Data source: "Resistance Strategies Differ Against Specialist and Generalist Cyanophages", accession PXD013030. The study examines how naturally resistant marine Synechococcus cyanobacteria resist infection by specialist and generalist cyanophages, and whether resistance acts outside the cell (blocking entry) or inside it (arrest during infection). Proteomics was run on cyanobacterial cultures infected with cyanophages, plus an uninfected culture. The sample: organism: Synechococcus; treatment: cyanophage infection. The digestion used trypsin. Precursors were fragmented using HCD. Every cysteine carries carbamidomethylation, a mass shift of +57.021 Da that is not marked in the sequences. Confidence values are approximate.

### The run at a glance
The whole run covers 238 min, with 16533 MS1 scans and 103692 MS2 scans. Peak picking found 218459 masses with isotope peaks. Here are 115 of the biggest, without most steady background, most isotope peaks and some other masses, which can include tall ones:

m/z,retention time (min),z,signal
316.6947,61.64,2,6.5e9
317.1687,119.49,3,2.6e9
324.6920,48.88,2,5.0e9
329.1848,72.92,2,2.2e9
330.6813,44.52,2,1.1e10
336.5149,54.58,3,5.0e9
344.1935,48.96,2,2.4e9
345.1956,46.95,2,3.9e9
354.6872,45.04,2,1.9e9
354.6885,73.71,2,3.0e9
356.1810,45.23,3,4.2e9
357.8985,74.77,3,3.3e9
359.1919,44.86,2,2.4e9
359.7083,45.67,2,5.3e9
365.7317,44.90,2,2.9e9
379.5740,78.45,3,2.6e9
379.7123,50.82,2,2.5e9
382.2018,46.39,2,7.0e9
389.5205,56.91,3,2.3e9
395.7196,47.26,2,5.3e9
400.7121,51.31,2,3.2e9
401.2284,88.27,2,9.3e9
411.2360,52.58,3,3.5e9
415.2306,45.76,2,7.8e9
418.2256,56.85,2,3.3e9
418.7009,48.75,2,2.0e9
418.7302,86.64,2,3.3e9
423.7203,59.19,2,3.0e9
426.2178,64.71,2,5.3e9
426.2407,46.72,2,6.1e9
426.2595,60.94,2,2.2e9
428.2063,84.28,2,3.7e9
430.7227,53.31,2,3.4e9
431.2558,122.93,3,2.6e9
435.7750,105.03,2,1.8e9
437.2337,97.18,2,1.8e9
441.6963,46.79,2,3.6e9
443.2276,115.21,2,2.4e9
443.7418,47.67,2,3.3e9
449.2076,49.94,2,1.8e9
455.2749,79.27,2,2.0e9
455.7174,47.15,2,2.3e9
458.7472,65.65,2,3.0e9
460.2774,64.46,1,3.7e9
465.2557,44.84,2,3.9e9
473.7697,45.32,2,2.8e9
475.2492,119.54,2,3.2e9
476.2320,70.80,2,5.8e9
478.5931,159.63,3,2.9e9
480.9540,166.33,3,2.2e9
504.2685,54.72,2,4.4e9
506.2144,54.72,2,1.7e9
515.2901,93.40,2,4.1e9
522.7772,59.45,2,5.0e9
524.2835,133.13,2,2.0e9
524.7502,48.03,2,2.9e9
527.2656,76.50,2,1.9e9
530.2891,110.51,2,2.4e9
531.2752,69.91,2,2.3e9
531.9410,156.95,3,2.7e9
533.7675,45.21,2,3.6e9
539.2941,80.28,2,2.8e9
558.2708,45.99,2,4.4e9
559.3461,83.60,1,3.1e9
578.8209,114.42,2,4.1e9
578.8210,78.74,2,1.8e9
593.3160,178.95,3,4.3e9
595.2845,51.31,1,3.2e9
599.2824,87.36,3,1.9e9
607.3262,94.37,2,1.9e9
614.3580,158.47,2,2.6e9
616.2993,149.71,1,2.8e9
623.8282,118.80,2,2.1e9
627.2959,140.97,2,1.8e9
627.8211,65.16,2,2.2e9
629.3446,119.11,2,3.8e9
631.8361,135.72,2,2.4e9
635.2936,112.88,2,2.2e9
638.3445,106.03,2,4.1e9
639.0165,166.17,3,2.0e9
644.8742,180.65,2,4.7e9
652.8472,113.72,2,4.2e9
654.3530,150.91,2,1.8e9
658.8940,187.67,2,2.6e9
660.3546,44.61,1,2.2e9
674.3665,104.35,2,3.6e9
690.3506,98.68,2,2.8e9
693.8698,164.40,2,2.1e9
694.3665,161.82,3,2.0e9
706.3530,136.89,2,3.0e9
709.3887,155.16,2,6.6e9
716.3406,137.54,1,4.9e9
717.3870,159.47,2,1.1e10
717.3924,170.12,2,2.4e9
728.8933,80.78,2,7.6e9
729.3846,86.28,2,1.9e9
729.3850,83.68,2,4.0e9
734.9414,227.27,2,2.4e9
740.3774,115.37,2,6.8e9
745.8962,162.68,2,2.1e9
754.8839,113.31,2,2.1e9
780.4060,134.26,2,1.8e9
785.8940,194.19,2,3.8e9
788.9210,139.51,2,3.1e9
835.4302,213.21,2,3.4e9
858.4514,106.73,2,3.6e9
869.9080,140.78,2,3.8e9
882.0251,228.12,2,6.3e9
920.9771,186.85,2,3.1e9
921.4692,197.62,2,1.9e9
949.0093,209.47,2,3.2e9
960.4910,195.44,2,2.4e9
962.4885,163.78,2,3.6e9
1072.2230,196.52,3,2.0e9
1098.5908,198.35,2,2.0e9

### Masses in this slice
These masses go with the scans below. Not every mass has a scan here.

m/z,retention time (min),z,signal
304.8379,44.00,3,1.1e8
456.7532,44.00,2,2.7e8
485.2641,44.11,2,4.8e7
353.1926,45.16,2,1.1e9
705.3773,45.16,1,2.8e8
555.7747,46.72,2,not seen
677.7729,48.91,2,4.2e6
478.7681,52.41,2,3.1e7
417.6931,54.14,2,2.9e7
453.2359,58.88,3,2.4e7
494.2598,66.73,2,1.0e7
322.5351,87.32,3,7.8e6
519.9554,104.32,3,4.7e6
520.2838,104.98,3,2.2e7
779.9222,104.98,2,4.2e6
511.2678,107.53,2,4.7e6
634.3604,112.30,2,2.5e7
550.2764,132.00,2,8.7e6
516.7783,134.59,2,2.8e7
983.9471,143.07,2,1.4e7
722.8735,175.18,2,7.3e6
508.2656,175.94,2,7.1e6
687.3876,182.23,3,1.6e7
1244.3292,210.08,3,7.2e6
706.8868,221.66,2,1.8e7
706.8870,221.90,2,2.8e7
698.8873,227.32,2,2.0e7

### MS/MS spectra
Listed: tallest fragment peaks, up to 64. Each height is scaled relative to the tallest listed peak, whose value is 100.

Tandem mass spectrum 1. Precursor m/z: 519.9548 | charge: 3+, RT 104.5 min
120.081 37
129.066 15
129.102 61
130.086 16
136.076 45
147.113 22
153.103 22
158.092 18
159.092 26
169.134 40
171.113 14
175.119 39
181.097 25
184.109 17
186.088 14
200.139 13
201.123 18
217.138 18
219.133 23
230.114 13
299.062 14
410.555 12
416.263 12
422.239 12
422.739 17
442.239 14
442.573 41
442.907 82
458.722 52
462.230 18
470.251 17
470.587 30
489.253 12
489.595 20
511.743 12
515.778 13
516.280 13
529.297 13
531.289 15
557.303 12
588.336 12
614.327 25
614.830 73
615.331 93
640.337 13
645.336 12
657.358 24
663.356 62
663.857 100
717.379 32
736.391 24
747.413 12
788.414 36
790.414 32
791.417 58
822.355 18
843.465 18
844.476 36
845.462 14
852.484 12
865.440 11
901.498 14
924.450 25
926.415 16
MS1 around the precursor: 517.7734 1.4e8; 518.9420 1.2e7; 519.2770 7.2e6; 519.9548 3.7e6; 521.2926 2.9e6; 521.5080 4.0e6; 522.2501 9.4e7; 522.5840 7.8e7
Explained peaks:
147.113  y1 +K
588.336  y5
717.379  y6 +E
788.414  y7 +A
901.498  y8 +I
200.139  b2 +AK
529.297  b5 +TEV
657.358  b6 +Q
129.102  y1-18
130.086  y1-17
Possible sequences:
- AKTEVQIAEQEAIK 90%

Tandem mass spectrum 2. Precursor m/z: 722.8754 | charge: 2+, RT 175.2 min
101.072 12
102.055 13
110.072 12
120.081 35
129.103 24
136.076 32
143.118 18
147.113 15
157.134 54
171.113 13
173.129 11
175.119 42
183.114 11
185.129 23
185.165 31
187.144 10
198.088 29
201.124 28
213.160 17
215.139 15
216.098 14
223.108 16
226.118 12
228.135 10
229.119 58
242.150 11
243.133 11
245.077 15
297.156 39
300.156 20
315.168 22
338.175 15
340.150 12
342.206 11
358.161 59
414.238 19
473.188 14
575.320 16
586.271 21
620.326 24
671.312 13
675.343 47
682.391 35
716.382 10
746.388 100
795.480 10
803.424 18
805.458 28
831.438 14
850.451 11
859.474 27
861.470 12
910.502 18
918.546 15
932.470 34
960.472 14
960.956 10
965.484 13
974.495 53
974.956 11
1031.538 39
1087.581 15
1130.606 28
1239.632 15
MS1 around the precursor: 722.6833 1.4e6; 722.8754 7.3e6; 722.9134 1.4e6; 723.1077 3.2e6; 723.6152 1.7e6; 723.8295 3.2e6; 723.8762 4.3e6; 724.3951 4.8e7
Explained peaks:
175.119  y1 +R
746.388  y6
859.474  y7 +L
974.495  y8 +D
1087.581  y9 +L
229.119  b2 +LD
358.161  b3 +E
586.271  b5 +LD
682.391  y6-64
910.502  y8-64
340.150  b3-18
201.124  a2
342.206  internal-LDL
473.188  internal-DELD
102.055  imm. E
Possible sequences:
- LDELDLPLM(ox)VDR 99%

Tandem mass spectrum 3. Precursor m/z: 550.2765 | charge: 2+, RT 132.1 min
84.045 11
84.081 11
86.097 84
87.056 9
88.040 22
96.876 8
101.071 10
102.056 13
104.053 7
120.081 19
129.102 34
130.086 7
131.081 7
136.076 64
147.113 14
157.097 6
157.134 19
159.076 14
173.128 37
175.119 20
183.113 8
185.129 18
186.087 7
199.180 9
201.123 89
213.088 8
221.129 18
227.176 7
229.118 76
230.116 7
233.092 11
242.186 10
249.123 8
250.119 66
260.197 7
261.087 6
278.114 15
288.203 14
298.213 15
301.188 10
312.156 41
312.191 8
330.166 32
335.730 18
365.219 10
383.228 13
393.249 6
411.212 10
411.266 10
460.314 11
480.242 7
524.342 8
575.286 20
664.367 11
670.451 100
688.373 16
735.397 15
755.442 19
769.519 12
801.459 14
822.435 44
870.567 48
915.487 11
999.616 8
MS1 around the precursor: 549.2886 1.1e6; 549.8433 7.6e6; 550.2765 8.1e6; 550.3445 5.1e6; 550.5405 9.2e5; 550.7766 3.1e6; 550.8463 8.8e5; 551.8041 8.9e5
Explained peaks:
147.113  y1 +K
365.219  y3 +FA
480.242  y4 +D
664.367  y6 +IA
735.397  y7 +A
822.435  y8 +S
278.114  b2 +NY
129.102  y1-18
130.086  y1-17
201.123  y2-17
261.087  b2-17
87.056  a1
250.119  a2
84.081  imm. K-17
86.097  imm. L/I
88.040  imm. D
120.081  imm. F
136.076  imm. Y
Possible sequences:
- NYSAIADFAK 99%
Further peaks fit a co-eluting peptide: VETVPITVIK/2 at m/z 549.84, with b2 229.118, y2 260.197, b3 330.166, y4 460.314, y6 670.451, y7 769.519, y8 870.567

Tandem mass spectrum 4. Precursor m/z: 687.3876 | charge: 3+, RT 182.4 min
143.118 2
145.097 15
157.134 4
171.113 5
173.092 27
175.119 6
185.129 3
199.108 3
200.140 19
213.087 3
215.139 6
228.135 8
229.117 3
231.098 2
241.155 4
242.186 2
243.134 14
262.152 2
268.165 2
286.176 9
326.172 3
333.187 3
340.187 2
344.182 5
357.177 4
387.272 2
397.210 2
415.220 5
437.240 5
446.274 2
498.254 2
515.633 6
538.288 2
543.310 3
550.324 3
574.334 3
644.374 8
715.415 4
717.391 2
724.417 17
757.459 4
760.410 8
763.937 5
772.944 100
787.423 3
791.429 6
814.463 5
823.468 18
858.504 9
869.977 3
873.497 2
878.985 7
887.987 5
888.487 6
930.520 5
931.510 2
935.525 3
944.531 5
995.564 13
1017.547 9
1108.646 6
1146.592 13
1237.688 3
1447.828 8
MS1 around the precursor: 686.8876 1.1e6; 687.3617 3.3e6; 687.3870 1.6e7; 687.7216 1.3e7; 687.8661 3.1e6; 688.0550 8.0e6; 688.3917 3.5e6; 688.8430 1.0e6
Explained peaks:
175.119  y1 +R
387.272  y3 +VL
644.374  y6 +GAE
757.459  y7 +L
858.504  y8 +T
995.564  y9 +H
1108.646  y10 +I
1237.688  y11 +E
1447.828  y13 +PL
724.417  y13^2+
772.944  y14^2+ +P
887.987  y16^2+ +ET
944.531  y17^2+ +L
173.092  b2 +TA
286.176  b3 +L
415.220  b4 +E
715.415  y13-18^2+
763.937  y14-18^2+
814.463  y15-18^2+
878.985  y16-18^2+
935.525  y17-18^2+
268.165  b3-18
397.210  b4-18
498.254  b5-18
145.097  a2
143.118  internal-LG-28
157.134  internal-AL-28
171.113  internal-LG
185.129  internal-AL
199.108  internal-TP
213.087  internal-ET-18
215.139  internal-TL
229.117  internal-EV
231.098  internal-ET
243.134  internal-LE
326.172  internal-LET-18
340.187  internal-PLE
344.182  internal-LET
357.177  internal-GAEV
437.240  internal-PPLE
550.324  internal-PPLEI
888.487  y16^2+ iso1
Possible sequences:
- TALETPPLEIHTLGAEVLR 99%

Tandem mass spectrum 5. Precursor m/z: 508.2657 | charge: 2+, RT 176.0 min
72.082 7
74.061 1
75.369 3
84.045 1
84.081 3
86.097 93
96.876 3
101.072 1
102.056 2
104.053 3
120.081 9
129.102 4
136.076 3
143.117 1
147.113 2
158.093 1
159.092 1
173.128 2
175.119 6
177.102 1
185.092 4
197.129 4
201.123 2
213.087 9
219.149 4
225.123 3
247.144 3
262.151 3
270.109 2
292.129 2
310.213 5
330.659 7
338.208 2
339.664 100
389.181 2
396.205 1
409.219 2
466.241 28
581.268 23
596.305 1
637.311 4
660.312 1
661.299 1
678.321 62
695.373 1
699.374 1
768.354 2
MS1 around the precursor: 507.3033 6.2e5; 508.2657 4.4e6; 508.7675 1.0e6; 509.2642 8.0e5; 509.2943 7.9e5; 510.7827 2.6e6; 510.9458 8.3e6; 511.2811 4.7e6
Explained peaks:
175.119  y1 +R
262.151  y2 +S
409.219  y3 +F
466.241  y4 +G
581.268  y5 +D
678.321  y6 +P
339.664  y6^2+
396.205  y7^2+ +I
225.123  b2 +(pyro)-QL
338.208  b3 +I
158.093  y1-17
660.312  y6-18
661.299  y6-17
330.659  y6-18^2+
84.045  a1
197.129  a2
310.213  a3
185.092  internal-PD-28
213.087  internal-PD
270.109  internal-PDG
292.129  internal-GFS
86.097  imm. L/I
101.072  imm. Q
120.081  imm. F
Possible sequences:
- (pyro)-QLIPDGFSR 99%

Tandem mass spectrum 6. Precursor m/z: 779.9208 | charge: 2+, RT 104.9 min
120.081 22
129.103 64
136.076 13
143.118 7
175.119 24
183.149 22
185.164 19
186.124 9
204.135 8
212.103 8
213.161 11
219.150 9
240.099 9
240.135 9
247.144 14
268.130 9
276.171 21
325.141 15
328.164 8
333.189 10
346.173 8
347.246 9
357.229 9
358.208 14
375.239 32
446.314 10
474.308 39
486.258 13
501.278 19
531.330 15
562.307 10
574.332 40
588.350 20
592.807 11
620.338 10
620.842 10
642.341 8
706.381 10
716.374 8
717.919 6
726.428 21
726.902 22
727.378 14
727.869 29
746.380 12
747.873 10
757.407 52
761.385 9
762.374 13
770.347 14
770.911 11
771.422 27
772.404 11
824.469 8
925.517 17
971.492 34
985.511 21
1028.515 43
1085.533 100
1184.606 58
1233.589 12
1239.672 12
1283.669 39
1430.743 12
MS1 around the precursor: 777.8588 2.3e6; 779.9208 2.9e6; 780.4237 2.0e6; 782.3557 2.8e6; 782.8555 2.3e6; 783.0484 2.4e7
Explained peaks:
175.119  y1 +R
333.189  y3 +TG
574.332  y6 +AGL
746.380  y8 +GD
971.492  y10 +PQ
1028.515  y11 +G
1085.533  y12 +G
1184.606  y13 +V
592.807  y13^2+
1283.669  y14 +V
642.341  y14^2+
1430.743  y15 +F
276.171  b2 +KF
375.239  b3 +V
474.308  b4 +V
531.330  b5 +G
588.350  b6 +G
985.511  b10
357.229  b3-18
347.246  a3
446.314  a4
770.911  precursor-18^2+
212.103  internal-GGP
219.150  internal-FV-28
247.144  internal-FV
120.081  imm. F
Possible sequences:
- KFVVGGPQGDAGLTGR 99%

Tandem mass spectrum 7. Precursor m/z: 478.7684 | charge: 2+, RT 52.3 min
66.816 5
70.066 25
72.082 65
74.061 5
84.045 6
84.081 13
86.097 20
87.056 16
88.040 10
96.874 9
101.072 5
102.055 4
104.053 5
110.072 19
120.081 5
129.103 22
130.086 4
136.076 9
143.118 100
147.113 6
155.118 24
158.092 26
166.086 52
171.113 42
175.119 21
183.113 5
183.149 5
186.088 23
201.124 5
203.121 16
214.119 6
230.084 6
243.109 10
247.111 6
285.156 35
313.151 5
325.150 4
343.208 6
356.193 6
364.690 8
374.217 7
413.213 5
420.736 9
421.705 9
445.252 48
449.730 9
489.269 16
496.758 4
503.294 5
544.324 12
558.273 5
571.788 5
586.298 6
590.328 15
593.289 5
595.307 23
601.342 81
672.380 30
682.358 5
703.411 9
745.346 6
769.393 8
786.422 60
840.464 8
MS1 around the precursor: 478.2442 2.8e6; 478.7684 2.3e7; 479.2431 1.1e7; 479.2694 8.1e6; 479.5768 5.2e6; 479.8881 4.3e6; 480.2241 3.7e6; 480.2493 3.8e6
Explained peaks:
175.119  y1 +R
374.217  y3 +QA
445.252  y4 +A
544.324  y5 +V
601.342  y6 +G
672.380  y7 +A
786.422  y8 +N
171.113  b2 +AV
285.156  b3 +N
356.193  b4 +A
413.213  b5 +G
158.092  y1-17
769.393  y8-17
143.118  a2
186.088  internal-NA
214.119  internal-VN
243.109  internal-NAG
72.082  imm. V
84.045  imm. Q-17
87.056  imm. N
101.072  imm. Q
Possible sequences:
- AVNAGVAQAR 99%

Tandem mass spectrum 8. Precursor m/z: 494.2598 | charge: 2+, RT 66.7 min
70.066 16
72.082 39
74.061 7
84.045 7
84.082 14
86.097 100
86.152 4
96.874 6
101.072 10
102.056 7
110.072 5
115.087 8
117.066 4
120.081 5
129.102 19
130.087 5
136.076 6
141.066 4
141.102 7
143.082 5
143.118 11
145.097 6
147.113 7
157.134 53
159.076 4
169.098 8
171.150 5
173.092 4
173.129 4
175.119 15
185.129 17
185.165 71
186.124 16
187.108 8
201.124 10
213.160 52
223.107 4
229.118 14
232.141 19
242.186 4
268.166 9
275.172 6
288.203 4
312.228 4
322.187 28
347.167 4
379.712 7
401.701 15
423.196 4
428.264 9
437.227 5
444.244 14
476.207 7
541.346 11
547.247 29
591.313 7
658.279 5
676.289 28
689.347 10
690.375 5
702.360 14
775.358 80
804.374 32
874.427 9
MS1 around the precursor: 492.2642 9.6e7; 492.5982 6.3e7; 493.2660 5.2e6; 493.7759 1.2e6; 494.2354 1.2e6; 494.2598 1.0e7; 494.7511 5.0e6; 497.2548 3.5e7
Explained peaks:
175.119  y1 +R
232.141  y2 +G
347.167  y3 +D
476.207  y4 +E
547.247  y5 +A
676.289  y6 +E
775.358  y7 +V
874.427  y8 +V
213.160  b2 +IV
312.228  b3 +V
658.279  y6-18
185.165  a2
201.124  internal-VE-28
229.118  internal-VE
72.082  imm. V
84.045  imm. E-18
86.097  imm. L/I
102.056  imm. E
Possible sequences:
- IVVEAEDGR 99%

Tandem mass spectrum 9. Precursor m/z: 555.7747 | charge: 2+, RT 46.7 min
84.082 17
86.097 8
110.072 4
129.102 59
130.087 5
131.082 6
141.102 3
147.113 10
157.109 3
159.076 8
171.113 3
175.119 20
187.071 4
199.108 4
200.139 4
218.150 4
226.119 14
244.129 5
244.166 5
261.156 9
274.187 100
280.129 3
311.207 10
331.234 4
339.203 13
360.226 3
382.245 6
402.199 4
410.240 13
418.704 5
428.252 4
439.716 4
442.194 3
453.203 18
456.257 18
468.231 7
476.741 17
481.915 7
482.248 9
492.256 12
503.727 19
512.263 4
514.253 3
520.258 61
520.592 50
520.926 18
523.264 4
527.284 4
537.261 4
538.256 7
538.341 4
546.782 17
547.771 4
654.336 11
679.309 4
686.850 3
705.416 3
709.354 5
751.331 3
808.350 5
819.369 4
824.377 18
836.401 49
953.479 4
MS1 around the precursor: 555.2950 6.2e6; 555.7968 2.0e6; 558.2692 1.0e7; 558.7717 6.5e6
Explained peaks:
147.113  y1 +K
261.156  y2 +N
360.226  y3 +V
709.354  y6 +GYE
824.377  y7 +N(deam)
476.741  y8^2+ +K
512.263  y9^2+ +A
159.076  b2 +SA
402.199  b4 +KN(deam)
751.331  b7 +GYE
129.102  y1-18
130.087  y1-17
244.129  y2-17
468.231  y8-17^2+
442.194  b5-17
131.082  a2
84.082  imm. K-17
Possible sequences:
- SAKN(deam)GYEVNK 90%

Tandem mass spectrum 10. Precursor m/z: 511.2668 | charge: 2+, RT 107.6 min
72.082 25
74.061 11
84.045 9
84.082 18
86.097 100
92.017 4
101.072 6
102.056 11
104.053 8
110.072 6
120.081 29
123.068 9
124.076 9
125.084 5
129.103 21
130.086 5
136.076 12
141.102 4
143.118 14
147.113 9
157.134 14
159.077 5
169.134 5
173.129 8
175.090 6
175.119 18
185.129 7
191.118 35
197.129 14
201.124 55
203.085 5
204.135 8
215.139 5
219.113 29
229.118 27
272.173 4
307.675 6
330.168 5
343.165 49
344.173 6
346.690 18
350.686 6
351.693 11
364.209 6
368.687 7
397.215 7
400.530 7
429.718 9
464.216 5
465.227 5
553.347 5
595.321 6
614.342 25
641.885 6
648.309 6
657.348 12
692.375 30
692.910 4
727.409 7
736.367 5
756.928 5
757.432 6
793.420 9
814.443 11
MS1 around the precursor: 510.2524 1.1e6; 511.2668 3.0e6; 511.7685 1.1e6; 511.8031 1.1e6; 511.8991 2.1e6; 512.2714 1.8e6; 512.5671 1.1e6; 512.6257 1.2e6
Explained peaks:
175.119  y1 +R
595.321  y5
692.375  y6 +P
346.690  y6^2+
793.420  y7 +T
397.215  y7^2+
229.118  b2 +DI
330.168  b3 +T
201.124  a2
74.061  imm. T
86.097  imm. L/I
136.076  imm. Y
Possible sequences:
- DITPSYIGR 85%
- another sequence or form 15%

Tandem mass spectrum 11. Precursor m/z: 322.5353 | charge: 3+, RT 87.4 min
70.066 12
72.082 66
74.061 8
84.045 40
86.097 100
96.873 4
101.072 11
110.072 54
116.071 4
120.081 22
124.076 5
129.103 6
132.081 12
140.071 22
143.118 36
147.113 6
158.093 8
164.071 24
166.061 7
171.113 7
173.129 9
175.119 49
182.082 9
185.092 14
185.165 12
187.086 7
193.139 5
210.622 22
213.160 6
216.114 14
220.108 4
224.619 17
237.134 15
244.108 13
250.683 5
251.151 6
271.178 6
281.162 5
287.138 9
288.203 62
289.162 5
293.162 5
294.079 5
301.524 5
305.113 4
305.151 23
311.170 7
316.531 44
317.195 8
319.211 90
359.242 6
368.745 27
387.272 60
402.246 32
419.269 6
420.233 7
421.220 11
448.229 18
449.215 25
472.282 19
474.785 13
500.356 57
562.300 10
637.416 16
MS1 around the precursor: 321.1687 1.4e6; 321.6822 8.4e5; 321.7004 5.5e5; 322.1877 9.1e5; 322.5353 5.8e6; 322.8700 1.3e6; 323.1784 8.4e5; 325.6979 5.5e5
Explained peaks:
175.119  y1 +R
288.203  y2 +L
387.272  y3 +V
500.356  y4 +L
250.683  y4^2+
637.416  y5 +H
319.211  y5^2+
368.745  y6^2+ +V
419.269  y7^2+ +T
158.093  y1-17
271.178  y2-17
311.170  b3-18
448.229  b4-18
449.215  b4-17
224.619  b4-18^2+
562.300  b5-17
281.162  b5-18^2+
101.072  a1
316.531  precursor-18^3+
185.165  internal-LV-28
213.160  internal-LV
237.134  internal-VH
251.151  internal-HL
72.082  imm. V
74.061  imm. T
84.045  imm. Q-17
86.097  imm. L/I
110.072  imm. H
Possible sequences:
- QTVHLVLR 99%

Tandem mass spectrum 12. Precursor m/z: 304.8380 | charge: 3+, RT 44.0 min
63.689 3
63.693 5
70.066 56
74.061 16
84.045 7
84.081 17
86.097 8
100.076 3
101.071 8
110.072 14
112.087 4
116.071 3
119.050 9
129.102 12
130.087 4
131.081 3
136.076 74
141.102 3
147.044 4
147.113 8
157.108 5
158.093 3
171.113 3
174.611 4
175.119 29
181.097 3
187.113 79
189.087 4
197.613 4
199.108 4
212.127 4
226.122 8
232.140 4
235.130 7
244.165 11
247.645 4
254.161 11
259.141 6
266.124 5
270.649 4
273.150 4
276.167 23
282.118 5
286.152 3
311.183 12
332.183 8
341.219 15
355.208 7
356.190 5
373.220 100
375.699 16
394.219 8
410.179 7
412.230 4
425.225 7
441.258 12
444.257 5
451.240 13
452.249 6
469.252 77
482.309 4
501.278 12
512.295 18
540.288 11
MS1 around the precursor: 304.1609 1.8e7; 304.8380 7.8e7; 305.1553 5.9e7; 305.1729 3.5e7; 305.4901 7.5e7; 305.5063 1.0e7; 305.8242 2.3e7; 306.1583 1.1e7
Explained peaks:
175.119  y1 +R
276.167  y2 +T
373.220  y3 +P
187.113  y3^2+
444.257  y4 +A
501.278  y5 +G
254.161  b2 +RP
311.183  b3 +G
412.230  b4 +T
469.252  b5 +G
235.130  b5^2+
540.288  b6 +A
270.649  b6^2+
157.108  y1-18
158.093  y1-17
259.141  y2-17
355.208  y3-18
356.190  y3-17
394.219  b4-18
197.613  b4-18^2+
451.240  b5-18
226.122  b5-18^2+
441.258  a5
512.295  a6
171.113  internal-PT-28
181.097  internal-PT-18
199.108  internal-PT
70.066  imm. P
74.061  imm. T
112.087  imm. R-17
Possible sequences:
- RPGTGAPTR 99%

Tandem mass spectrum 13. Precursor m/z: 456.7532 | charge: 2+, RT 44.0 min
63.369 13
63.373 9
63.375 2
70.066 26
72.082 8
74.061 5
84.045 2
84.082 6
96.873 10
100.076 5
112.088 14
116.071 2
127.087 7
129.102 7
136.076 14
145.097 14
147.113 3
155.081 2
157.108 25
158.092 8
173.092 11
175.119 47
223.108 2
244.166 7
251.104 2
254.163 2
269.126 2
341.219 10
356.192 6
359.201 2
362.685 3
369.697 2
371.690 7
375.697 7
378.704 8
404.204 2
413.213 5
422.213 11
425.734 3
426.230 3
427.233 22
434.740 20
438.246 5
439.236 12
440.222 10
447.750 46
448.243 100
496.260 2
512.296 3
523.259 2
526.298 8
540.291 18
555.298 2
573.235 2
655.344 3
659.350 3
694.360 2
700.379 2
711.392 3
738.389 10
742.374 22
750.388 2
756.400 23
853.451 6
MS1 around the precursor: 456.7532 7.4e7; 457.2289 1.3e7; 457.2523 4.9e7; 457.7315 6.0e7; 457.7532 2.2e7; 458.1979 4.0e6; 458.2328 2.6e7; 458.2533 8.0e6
Same neutral mass as scan 12, at another charge and at about the same time. Recurring here: scan 12's b2, b6 and y1.
Explained peaks:
175.119  y1 +R
659.350  y7
756.400  y8 +P
378.704  y8^2+
254.163  b2 +RP
540.291  b6
738.389  b8 +PT
369.697  b8^2+
157.108  y1-18
158.092  y1-17
356.192  y3-17
427.233  y4-17
523.259  b6-17
512.296  a6
447.750  precursor-18^2+
448.243  precursor-17^2+
127.087  internal-PG-28
155.081  internal-PG
70.066  imm. P
74.061  imm. T
112.088  imm. R-17
Possible sequences:
- RPGTGAPTR 85%
- another sequence or form 15%

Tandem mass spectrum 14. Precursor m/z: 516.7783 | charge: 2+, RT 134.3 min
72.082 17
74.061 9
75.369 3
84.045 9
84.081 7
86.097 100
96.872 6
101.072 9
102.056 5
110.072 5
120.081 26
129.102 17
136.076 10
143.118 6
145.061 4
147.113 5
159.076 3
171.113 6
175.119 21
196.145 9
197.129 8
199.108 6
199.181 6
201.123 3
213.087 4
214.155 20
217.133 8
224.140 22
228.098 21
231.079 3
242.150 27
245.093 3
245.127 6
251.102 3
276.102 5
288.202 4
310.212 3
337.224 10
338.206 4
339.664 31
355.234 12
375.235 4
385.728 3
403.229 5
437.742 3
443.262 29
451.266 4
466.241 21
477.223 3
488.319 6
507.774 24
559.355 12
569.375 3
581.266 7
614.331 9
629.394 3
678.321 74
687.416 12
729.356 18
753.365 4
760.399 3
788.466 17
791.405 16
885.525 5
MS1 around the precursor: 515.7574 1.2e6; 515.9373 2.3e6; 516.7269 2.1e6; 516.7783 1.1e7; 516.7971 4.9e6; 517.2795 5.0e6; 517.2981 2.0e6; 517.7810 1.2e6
Against scan 5, this peptide measures about 17.03 Da heavier. Recurring here: scan 5's y1, y4, y5, y6 and y6^2+. Shifted by that mass: that scan's b2 to 242.150, b3 to 355.234.
Explained peaks:
175.119  y1 +R
466.241  y4 +GFS
581.266  y5 +D
678.321  y6 +P
339.664  y6^2+
791.405  y7 +I
242.150  b2 +QL
355.234  b3 +I
245.127  y2-17
224.140  b2-18
337.224  b3-18
338.206  b3-17
101.072  a1
214.155  a2
507.774  precursor-18^2+
213.087  internal-PD
84.045  imm. Q-17
86.097  imm. L/I
120.081  imm. F
Possible sequences:
- QLIPDGFSR 99%

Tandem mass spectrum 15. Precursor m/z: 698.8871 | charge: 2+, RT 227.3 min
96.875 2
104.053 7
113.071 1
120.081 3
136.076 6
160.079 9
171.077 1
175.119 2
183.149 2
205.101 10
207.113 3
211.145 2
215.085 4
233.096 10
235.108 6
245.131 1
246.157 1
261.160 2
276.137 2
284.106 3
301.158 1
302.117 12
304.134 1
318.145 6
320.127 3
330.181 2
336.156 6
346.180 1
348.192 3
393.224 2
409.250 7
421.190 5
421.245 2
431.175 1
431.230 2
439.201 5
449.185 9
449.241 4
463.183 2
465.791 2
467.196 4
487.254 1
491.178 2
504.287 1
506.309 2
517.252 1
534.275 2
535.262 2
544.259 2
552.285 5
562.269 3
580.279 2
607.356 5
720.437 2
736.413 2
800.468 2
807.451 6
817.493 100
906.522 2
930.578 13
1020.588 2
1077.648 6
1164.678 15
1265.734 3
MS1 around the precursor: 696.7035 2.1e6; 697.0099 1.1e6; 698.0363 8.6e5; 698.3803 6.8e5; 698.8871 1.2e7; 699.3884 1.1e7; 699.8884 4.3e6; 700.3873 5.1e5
Explained peaks:
175.119  y1 +R
246.157  y2 +A
393.224  y3 +F
506.309  y4 +L
607.356  y5 +T
720.437  y6 +I
817.493  y7 +P
409.250  y7^2+
930.578  y8 +L
465.791  y8^2+
1077.648  y9 +F
1164.678  y10 +S
1265.734  y11 +T
233.096  b2 +MT
320.127  b3 +S
467.196  b4 +F
580.279  b5 +L
800.468  y7-17
215.085  b2-18
302.117  b3-18
449.185  b4-18
562.269  b5-18
205.101  a2
439.201  a4
552.285  a5
183.149  internal-LP-28
207.113  internal-SF-28
211.145  internal-LP
235.108  internal-SF
261.160  internal-FL
318.145  internal-TSF-18
330.181  internal-SFL-18
336.156  internal-TSF
348.192  internal-SFL
449.241  internal-TSFL
104.053  imm. M
120.081  imm. F
Possible sequences:
- MTSFLPITLFAR 99%

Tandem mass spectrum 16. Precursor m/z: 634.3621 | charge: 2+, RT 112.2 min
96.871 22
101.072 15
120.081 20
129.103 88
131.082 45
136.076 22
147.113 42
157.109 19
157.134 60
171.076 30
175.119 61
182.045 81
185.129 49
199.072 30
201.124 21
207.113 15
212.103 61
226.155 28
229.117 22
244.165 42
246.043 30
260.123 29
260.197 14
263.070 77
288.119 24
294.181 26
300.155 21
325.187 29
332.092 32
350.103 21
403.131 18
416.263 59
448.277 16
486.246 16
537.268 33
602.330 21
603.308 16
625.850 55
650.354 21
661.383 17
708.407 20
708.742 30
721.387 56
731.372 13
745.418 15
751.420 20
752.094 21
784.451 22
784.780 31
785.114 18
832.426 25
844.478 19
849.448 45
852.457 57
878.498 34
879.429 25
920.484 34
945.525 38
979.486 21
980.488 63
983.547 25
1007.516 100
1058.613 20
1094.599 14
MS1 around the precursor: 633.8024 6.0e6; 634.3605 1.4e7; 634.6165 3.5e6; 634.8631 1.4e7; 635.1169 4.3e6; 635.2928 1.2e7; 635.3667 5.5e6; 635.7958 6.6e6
Explained peaks:
175.119  y1 +R
416.263  y3 +LQ
983.547  y8
852.457  b7
157.109  y1-18
1094.599  y9-17
625.850  precursor-17^2+
101.072  imm. Q
Possible sequences:
- RQPLELDLQR 90%
Further peaks fit a co-eluting peptide: DM(ox)SAQALNEFK/2 at m/z 635.29, with y1 147.113, b2 263.070, y2 294.181, b3 350.103, y4 537.268, y5 650.354, y6 721.387, y7 849.448, y8 920.484, y9 1007.516

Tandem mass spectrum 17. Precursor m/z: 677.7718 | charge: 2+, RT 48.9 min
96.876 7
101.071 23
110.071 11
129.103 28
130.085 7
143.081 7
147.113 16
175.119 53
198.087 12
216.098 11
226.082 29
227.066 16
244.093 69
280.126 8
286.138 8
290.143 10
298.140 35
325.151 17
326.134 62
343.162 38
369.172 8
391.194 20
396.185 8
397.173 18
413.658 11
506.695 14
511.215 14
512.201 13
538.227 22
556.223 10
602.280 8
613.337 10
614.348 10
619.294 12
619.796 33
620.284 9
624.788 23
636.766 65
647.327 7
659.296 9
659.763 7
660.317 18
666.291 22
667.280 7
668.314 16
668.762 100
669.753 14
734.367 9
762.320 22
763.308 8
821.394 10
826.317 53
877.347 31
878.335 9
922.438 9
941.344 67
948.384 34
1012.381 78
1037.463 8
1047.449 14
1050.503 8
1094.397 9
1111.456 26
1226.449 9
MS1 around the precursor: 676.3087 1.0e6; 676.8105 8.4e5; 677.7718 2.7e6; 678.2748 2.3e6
Explained peaks:
175.119  y1 +R
290.143  y2 +D
391.194  y3 +T
538.227  y4 +M(ox)
666.291  y5 +Q
826.317  y6 +C
413.658  y6^2+
941.344  y7 +D
1012.381  y8 +A
506.695  y8^2+
1111.456  y9 +V
556.223  y9^2+
244.093  b2 +QD
343.162  b3 +V
762.320  y6-64
877.347  y7-64
948.384  y8-64
1047.449  y9-64
226.082  b2-18
227.066  b2-17
325.151  b3-18
326.134  b3-17
396.185  b4-18
397.173  b4-17
511.215  b5-18
512.201  b5-17
101.071  a1
216.098  a2
668.762  precursor-18^2+
286.138  internal-DVA
Possible sequences:
- QDVADCQM(ox)TDR 99%

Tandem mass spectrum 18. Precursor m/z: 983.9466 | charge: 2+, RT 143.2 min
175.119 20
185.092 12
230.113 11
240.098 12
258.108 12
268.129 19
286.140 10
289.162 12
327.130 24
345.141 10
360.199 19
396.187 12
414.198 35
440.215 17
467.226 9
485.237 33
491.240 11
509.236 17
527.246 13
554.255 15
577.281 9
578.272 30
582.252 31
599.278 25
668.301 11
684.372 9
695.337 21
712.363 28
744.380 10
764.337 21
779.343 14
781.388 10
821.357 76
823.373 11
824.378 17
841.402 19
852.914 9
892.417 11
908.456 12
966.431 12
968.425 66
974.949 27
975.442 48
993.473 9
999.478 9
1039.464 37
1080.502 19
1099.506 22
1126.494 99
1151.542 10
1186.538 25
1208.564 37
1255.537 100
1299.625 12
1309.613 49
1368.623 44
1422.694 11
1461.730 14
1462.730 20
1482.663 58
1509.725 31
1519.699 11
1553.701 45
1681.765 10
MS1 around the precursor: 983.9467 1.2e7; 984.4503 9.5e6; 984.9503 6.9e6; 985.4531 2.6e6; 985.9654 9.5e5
Explained peaks: -
Possible sequences: not identified
Part of the spectrum fits: EQSISITGASTLSDSEVDK/2 at m/z 983.97, with b2 258.108, b3 345.141, y5 577.281, y7 779.343, y9 993.473, y10 1080.502, y11 1151.542, y12 1208.564, y13 1309.613, y14 1422.694, y15 1509.725

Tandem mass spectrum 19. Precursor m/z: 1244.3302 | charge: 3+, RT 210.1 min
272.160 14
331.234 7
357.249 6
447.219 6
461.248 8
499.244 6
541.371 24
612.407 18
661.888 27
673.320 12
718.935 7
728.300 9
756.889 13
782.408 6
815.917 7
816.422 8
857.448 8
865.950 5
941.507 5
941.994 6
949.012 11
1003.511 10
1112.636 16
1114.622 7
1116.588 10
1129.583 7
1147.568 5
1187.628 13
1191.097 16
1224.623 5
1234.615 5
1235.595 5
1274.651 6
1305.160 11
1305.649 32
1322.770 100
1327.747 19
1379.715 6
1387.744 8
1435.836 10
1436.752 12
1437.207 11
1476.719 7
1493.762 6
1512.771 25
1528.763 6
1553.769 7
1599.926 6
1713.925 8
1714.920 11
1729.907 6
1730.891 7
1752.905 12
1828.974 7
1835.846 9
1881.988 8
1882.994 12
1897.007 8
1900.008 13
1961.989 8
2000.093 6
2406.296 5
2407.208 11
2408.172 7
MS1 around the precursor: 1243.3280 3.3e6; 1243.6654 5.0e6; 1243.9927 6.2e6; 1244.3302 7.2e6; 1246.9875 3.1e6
Explained peaks: -
Possible sequences: unknown
Part of the spectrum fits: TSNTITKEQLASLGGEVVGEDYLPLGNTEVAPIIAK/3 at m/z 1243.33, with y3 331.234, y5 541.371, y6 612.407, b9 1003.511, y11 1112.636, b10 1116.588, b11 1187.628, b12 1274.651, y13 1322.770, b13 1387.744, b17 1729.907, b18 1828.974, y18 1900.008

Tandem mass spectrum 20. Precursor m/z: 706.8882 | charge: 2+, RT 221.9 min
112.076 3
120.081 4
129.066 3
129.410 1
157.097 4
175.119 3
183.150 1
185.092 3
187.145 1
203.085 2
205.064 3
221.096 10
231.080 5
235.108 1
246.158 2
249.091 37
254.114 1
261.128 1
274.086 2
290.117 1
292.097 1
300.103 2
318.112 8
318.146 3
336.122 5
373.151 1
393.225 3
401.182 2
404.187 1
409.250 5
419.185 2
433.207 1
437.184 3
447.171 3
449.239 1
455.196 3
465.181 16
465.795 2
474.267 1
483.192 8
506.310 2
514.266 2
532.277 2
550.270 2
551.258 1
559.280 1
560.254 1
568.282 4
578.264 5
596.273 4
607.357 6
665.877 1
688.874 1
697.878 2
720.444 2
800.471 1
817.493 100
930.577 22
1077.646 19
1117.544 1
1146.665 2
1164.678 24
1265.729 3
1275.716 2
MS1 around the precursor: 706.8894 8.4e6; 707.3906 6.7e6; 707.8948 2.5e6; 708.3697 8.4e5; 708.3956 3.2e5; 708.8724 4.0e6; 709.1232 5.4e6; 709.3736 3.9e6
Against scan 15, the neutral mass is about 16.00 Da heavier. Recurring here: that scan's y6, y7, y7^2+, y8, y8^2+, y9, y10 and y11. Moved by the same mass: that scan's b2 to 249.091, b3 to 336.122, b4 to 483.192, b5 to 596.273.
Explained peaks:
175.119  y1 +R
246.158  y2 +A
393.225  y3 +F
506.310  y4 +L
607.357  y5 +T
720.444  y6 +I
817.493  y7 +P
409.250  y7^2+
930.577  y8 +L
465.795  y8^2+
1077.646  y9 +F
1164.678  y10 +S
1265.729  y11 +T
249.091  b2 +M(ox)T
336.122  b3 +S
483.192  b4 +F
596.273  b5 +L
800.471  y7-17
1146.665  y10-18
185.092  b2-64
231.080  b2-18
318.112  b3-18
465.181  b4-18
532.277  b5-64
578.264  b5-18
221.096  a2
455.196  a4
568.282  a5
697.878  precursor-18^2+
235.108  internal-SF
449.239  internal-TSFL
120.081  imm. F
Possible sequences:
- M(ox)TSFLPITLFAR 99%

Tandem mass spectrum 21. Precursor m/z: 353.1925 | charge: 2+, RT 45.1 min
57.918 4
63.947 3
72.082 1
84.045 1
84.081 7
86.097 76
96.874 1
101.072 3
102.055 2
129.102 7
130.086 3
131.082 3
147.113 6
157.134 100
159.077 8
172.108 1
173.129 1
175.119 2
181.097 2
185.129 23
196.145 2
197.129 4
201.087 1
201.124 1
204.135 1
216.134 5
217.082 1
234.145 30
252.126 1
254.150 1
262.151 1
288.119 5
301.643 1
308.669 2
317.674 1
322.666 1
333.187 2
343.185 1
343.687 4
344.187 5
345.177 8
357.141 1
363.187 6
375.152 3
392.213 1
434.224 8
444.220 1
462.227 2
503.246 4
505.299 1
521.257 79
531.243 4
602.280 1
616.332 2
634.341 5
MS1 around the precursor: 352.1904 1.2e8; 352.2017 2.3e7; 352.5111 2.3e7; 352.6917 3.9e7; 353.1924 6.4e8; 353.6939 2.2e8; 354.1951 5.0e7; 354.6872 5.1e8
Explained peaks:
147.113  y1 +K
234.145  y2 +S
363.187  y3 +E
434.224  y4 +A
521.257  y5 +S
634.341  y6 +L
317.674  y6^2+
185.129  b2 +AL
129.102  y1-18
130.086  y1-17
216.134  y2-18
345.177  y3-18
503.246  y5-18
252.126  y5-18^2+
616.332  y6-18
308.669  y6-18^2+
254.150  b3-18
157.134  a2
344.187  precursor-18^2+
131.082  internal-SA-28
159.077  internal-SA
173.129  internal-LS-28
201.087  internal-AE
201.124  internal-LS
217.082  internal-ES
288.119  internal-SAE
375.152  internal-SAES
84.045  imm. E-18
84.081  imm. K-17
86.097  imm. L/I
102.055  imm. E
Possible sequences:
- ALSAESK 99%

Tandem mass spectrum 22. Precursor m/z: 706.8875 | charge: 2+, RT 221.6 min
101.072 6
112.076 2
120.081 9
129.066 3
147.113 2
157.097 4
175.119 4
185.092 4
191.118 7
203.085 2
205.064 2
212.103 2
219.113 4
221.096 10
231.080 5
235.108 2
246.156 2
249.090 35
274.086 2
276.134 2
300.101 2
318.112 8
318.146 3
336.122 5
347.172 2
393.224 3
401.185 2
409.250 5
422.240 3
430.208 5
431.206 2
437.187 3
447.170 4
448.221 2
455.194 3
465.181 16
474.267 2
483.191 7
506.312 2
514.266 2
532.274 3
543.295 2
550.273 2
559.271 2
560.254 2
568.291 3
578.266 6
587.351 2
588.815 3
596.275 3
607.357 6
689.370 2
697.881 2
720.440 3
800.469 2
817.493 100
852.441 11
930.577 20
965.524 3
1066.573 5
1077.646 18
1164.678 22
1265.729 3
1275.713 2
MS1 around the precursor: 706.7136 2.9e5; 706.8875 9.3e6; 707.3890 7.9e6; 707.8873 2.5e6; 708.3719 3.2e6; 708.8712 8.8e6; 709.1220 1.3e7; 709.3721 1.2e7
Same precursor as scan 20 and at about the same time. Shared peaks include scan 20's y5, y6, y7, y7^2+, y8, y9, y10 and y11.
Explained peaks:
175.119  y1 +R
246.156  y2 +A
393.224  y3 +F
506.312  y4 +L
607.357  y5 +T
720.440  y6 +I
817.493  y7 +P
409.250  y7^2+
930.577  y8 +L
1077.646  y9 +F
1164.678  y10 +S
1265.729  y11 +T
249.090  b2 +M(ox)T
336.122  b3 +S
483.191  b4 +F
596.275  b5 +L
800.469  y7-17
185.092  b2-64
231.080  b2-18
318.112  b3-18
465.181  b4-18
532.274  b5-64
578.266  b5-18
221.096  a2
455.194  a4
697.881  precursor-18^2+
191.118  internal-FA-28
219.113  internal-FA
235.108  internal-SF
120.081  imm. F
Possible sequences:
- M(ox)TSFLPITLFAR 99%

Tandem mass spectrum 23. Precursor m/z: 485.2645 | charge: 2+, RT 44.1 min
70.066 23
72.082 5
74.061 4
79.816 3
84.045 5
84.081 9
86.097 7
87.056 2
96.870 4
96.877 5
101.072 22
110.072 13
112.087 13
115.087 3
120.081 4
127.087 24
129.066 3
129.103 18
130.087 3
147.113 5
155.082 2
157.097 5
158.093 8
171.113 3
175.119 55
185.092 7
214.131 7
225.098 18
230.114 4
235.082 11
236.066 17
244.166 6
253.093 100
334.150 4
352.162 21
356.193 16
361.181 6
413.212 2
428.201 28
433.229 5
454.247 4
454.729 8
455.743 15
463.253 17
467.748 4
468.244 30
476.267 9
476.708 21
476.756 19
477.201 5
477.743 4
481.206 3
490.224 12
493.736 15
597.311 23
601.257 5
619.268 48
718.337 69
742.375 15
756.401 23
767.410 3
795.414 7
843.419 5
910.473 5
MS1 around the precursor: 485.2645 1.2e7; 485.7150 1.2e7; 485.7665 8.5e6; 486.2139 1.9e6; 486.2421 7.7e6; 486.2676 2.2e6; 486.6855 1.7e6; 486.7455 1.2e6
Explained peaks: -
Possible sequences: no confident match

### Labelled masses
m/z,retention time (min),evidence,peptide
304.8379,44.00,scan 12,RPGTGAPTR
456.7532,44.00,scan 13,RPGTGAPTR
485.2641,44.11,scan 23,not assigned
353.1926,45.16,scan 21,ALSAESK
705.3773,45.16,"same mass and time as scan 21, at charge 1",ALSAESK
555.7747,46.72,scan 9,SAKN(deam)GYEVNK
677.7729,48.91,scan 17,QDVADCQM(ox)TDR
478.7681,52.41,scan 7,AVNAGVAQAR
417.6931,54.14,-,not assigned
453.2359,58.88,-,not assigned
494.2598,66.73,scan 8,IVVEAEDGR
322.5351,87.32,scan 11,QTVHLVLR
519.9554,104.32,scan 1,AKTEVQIAEQEAIK
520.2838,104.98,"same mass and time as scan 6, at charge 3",KFVVGGPQGDAGLTGR
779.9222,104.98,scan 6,KFVVGGPQGDAGLTGR
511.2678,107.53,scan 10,DITPSYIGR
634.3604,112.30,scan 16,RQPLELDLQR
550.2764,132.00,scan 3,NYSAIADFAK
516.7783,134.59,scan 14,QLIPDGFSR
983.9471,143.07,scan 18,not assigned
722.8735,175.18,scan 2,LDELDLPLM(ox)VDR
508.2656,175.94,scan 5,(pyro)-QLIPDGFSR
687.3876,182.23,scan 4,TALETPPLEIHTLGAEVLR
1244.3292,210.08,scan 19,not assigned
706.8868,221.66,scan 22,M(ox)TSFLPITLFAR
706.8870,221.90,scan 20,M(ox)TSFLPITLFAR
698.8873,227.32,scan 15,MTSFLPITLFAR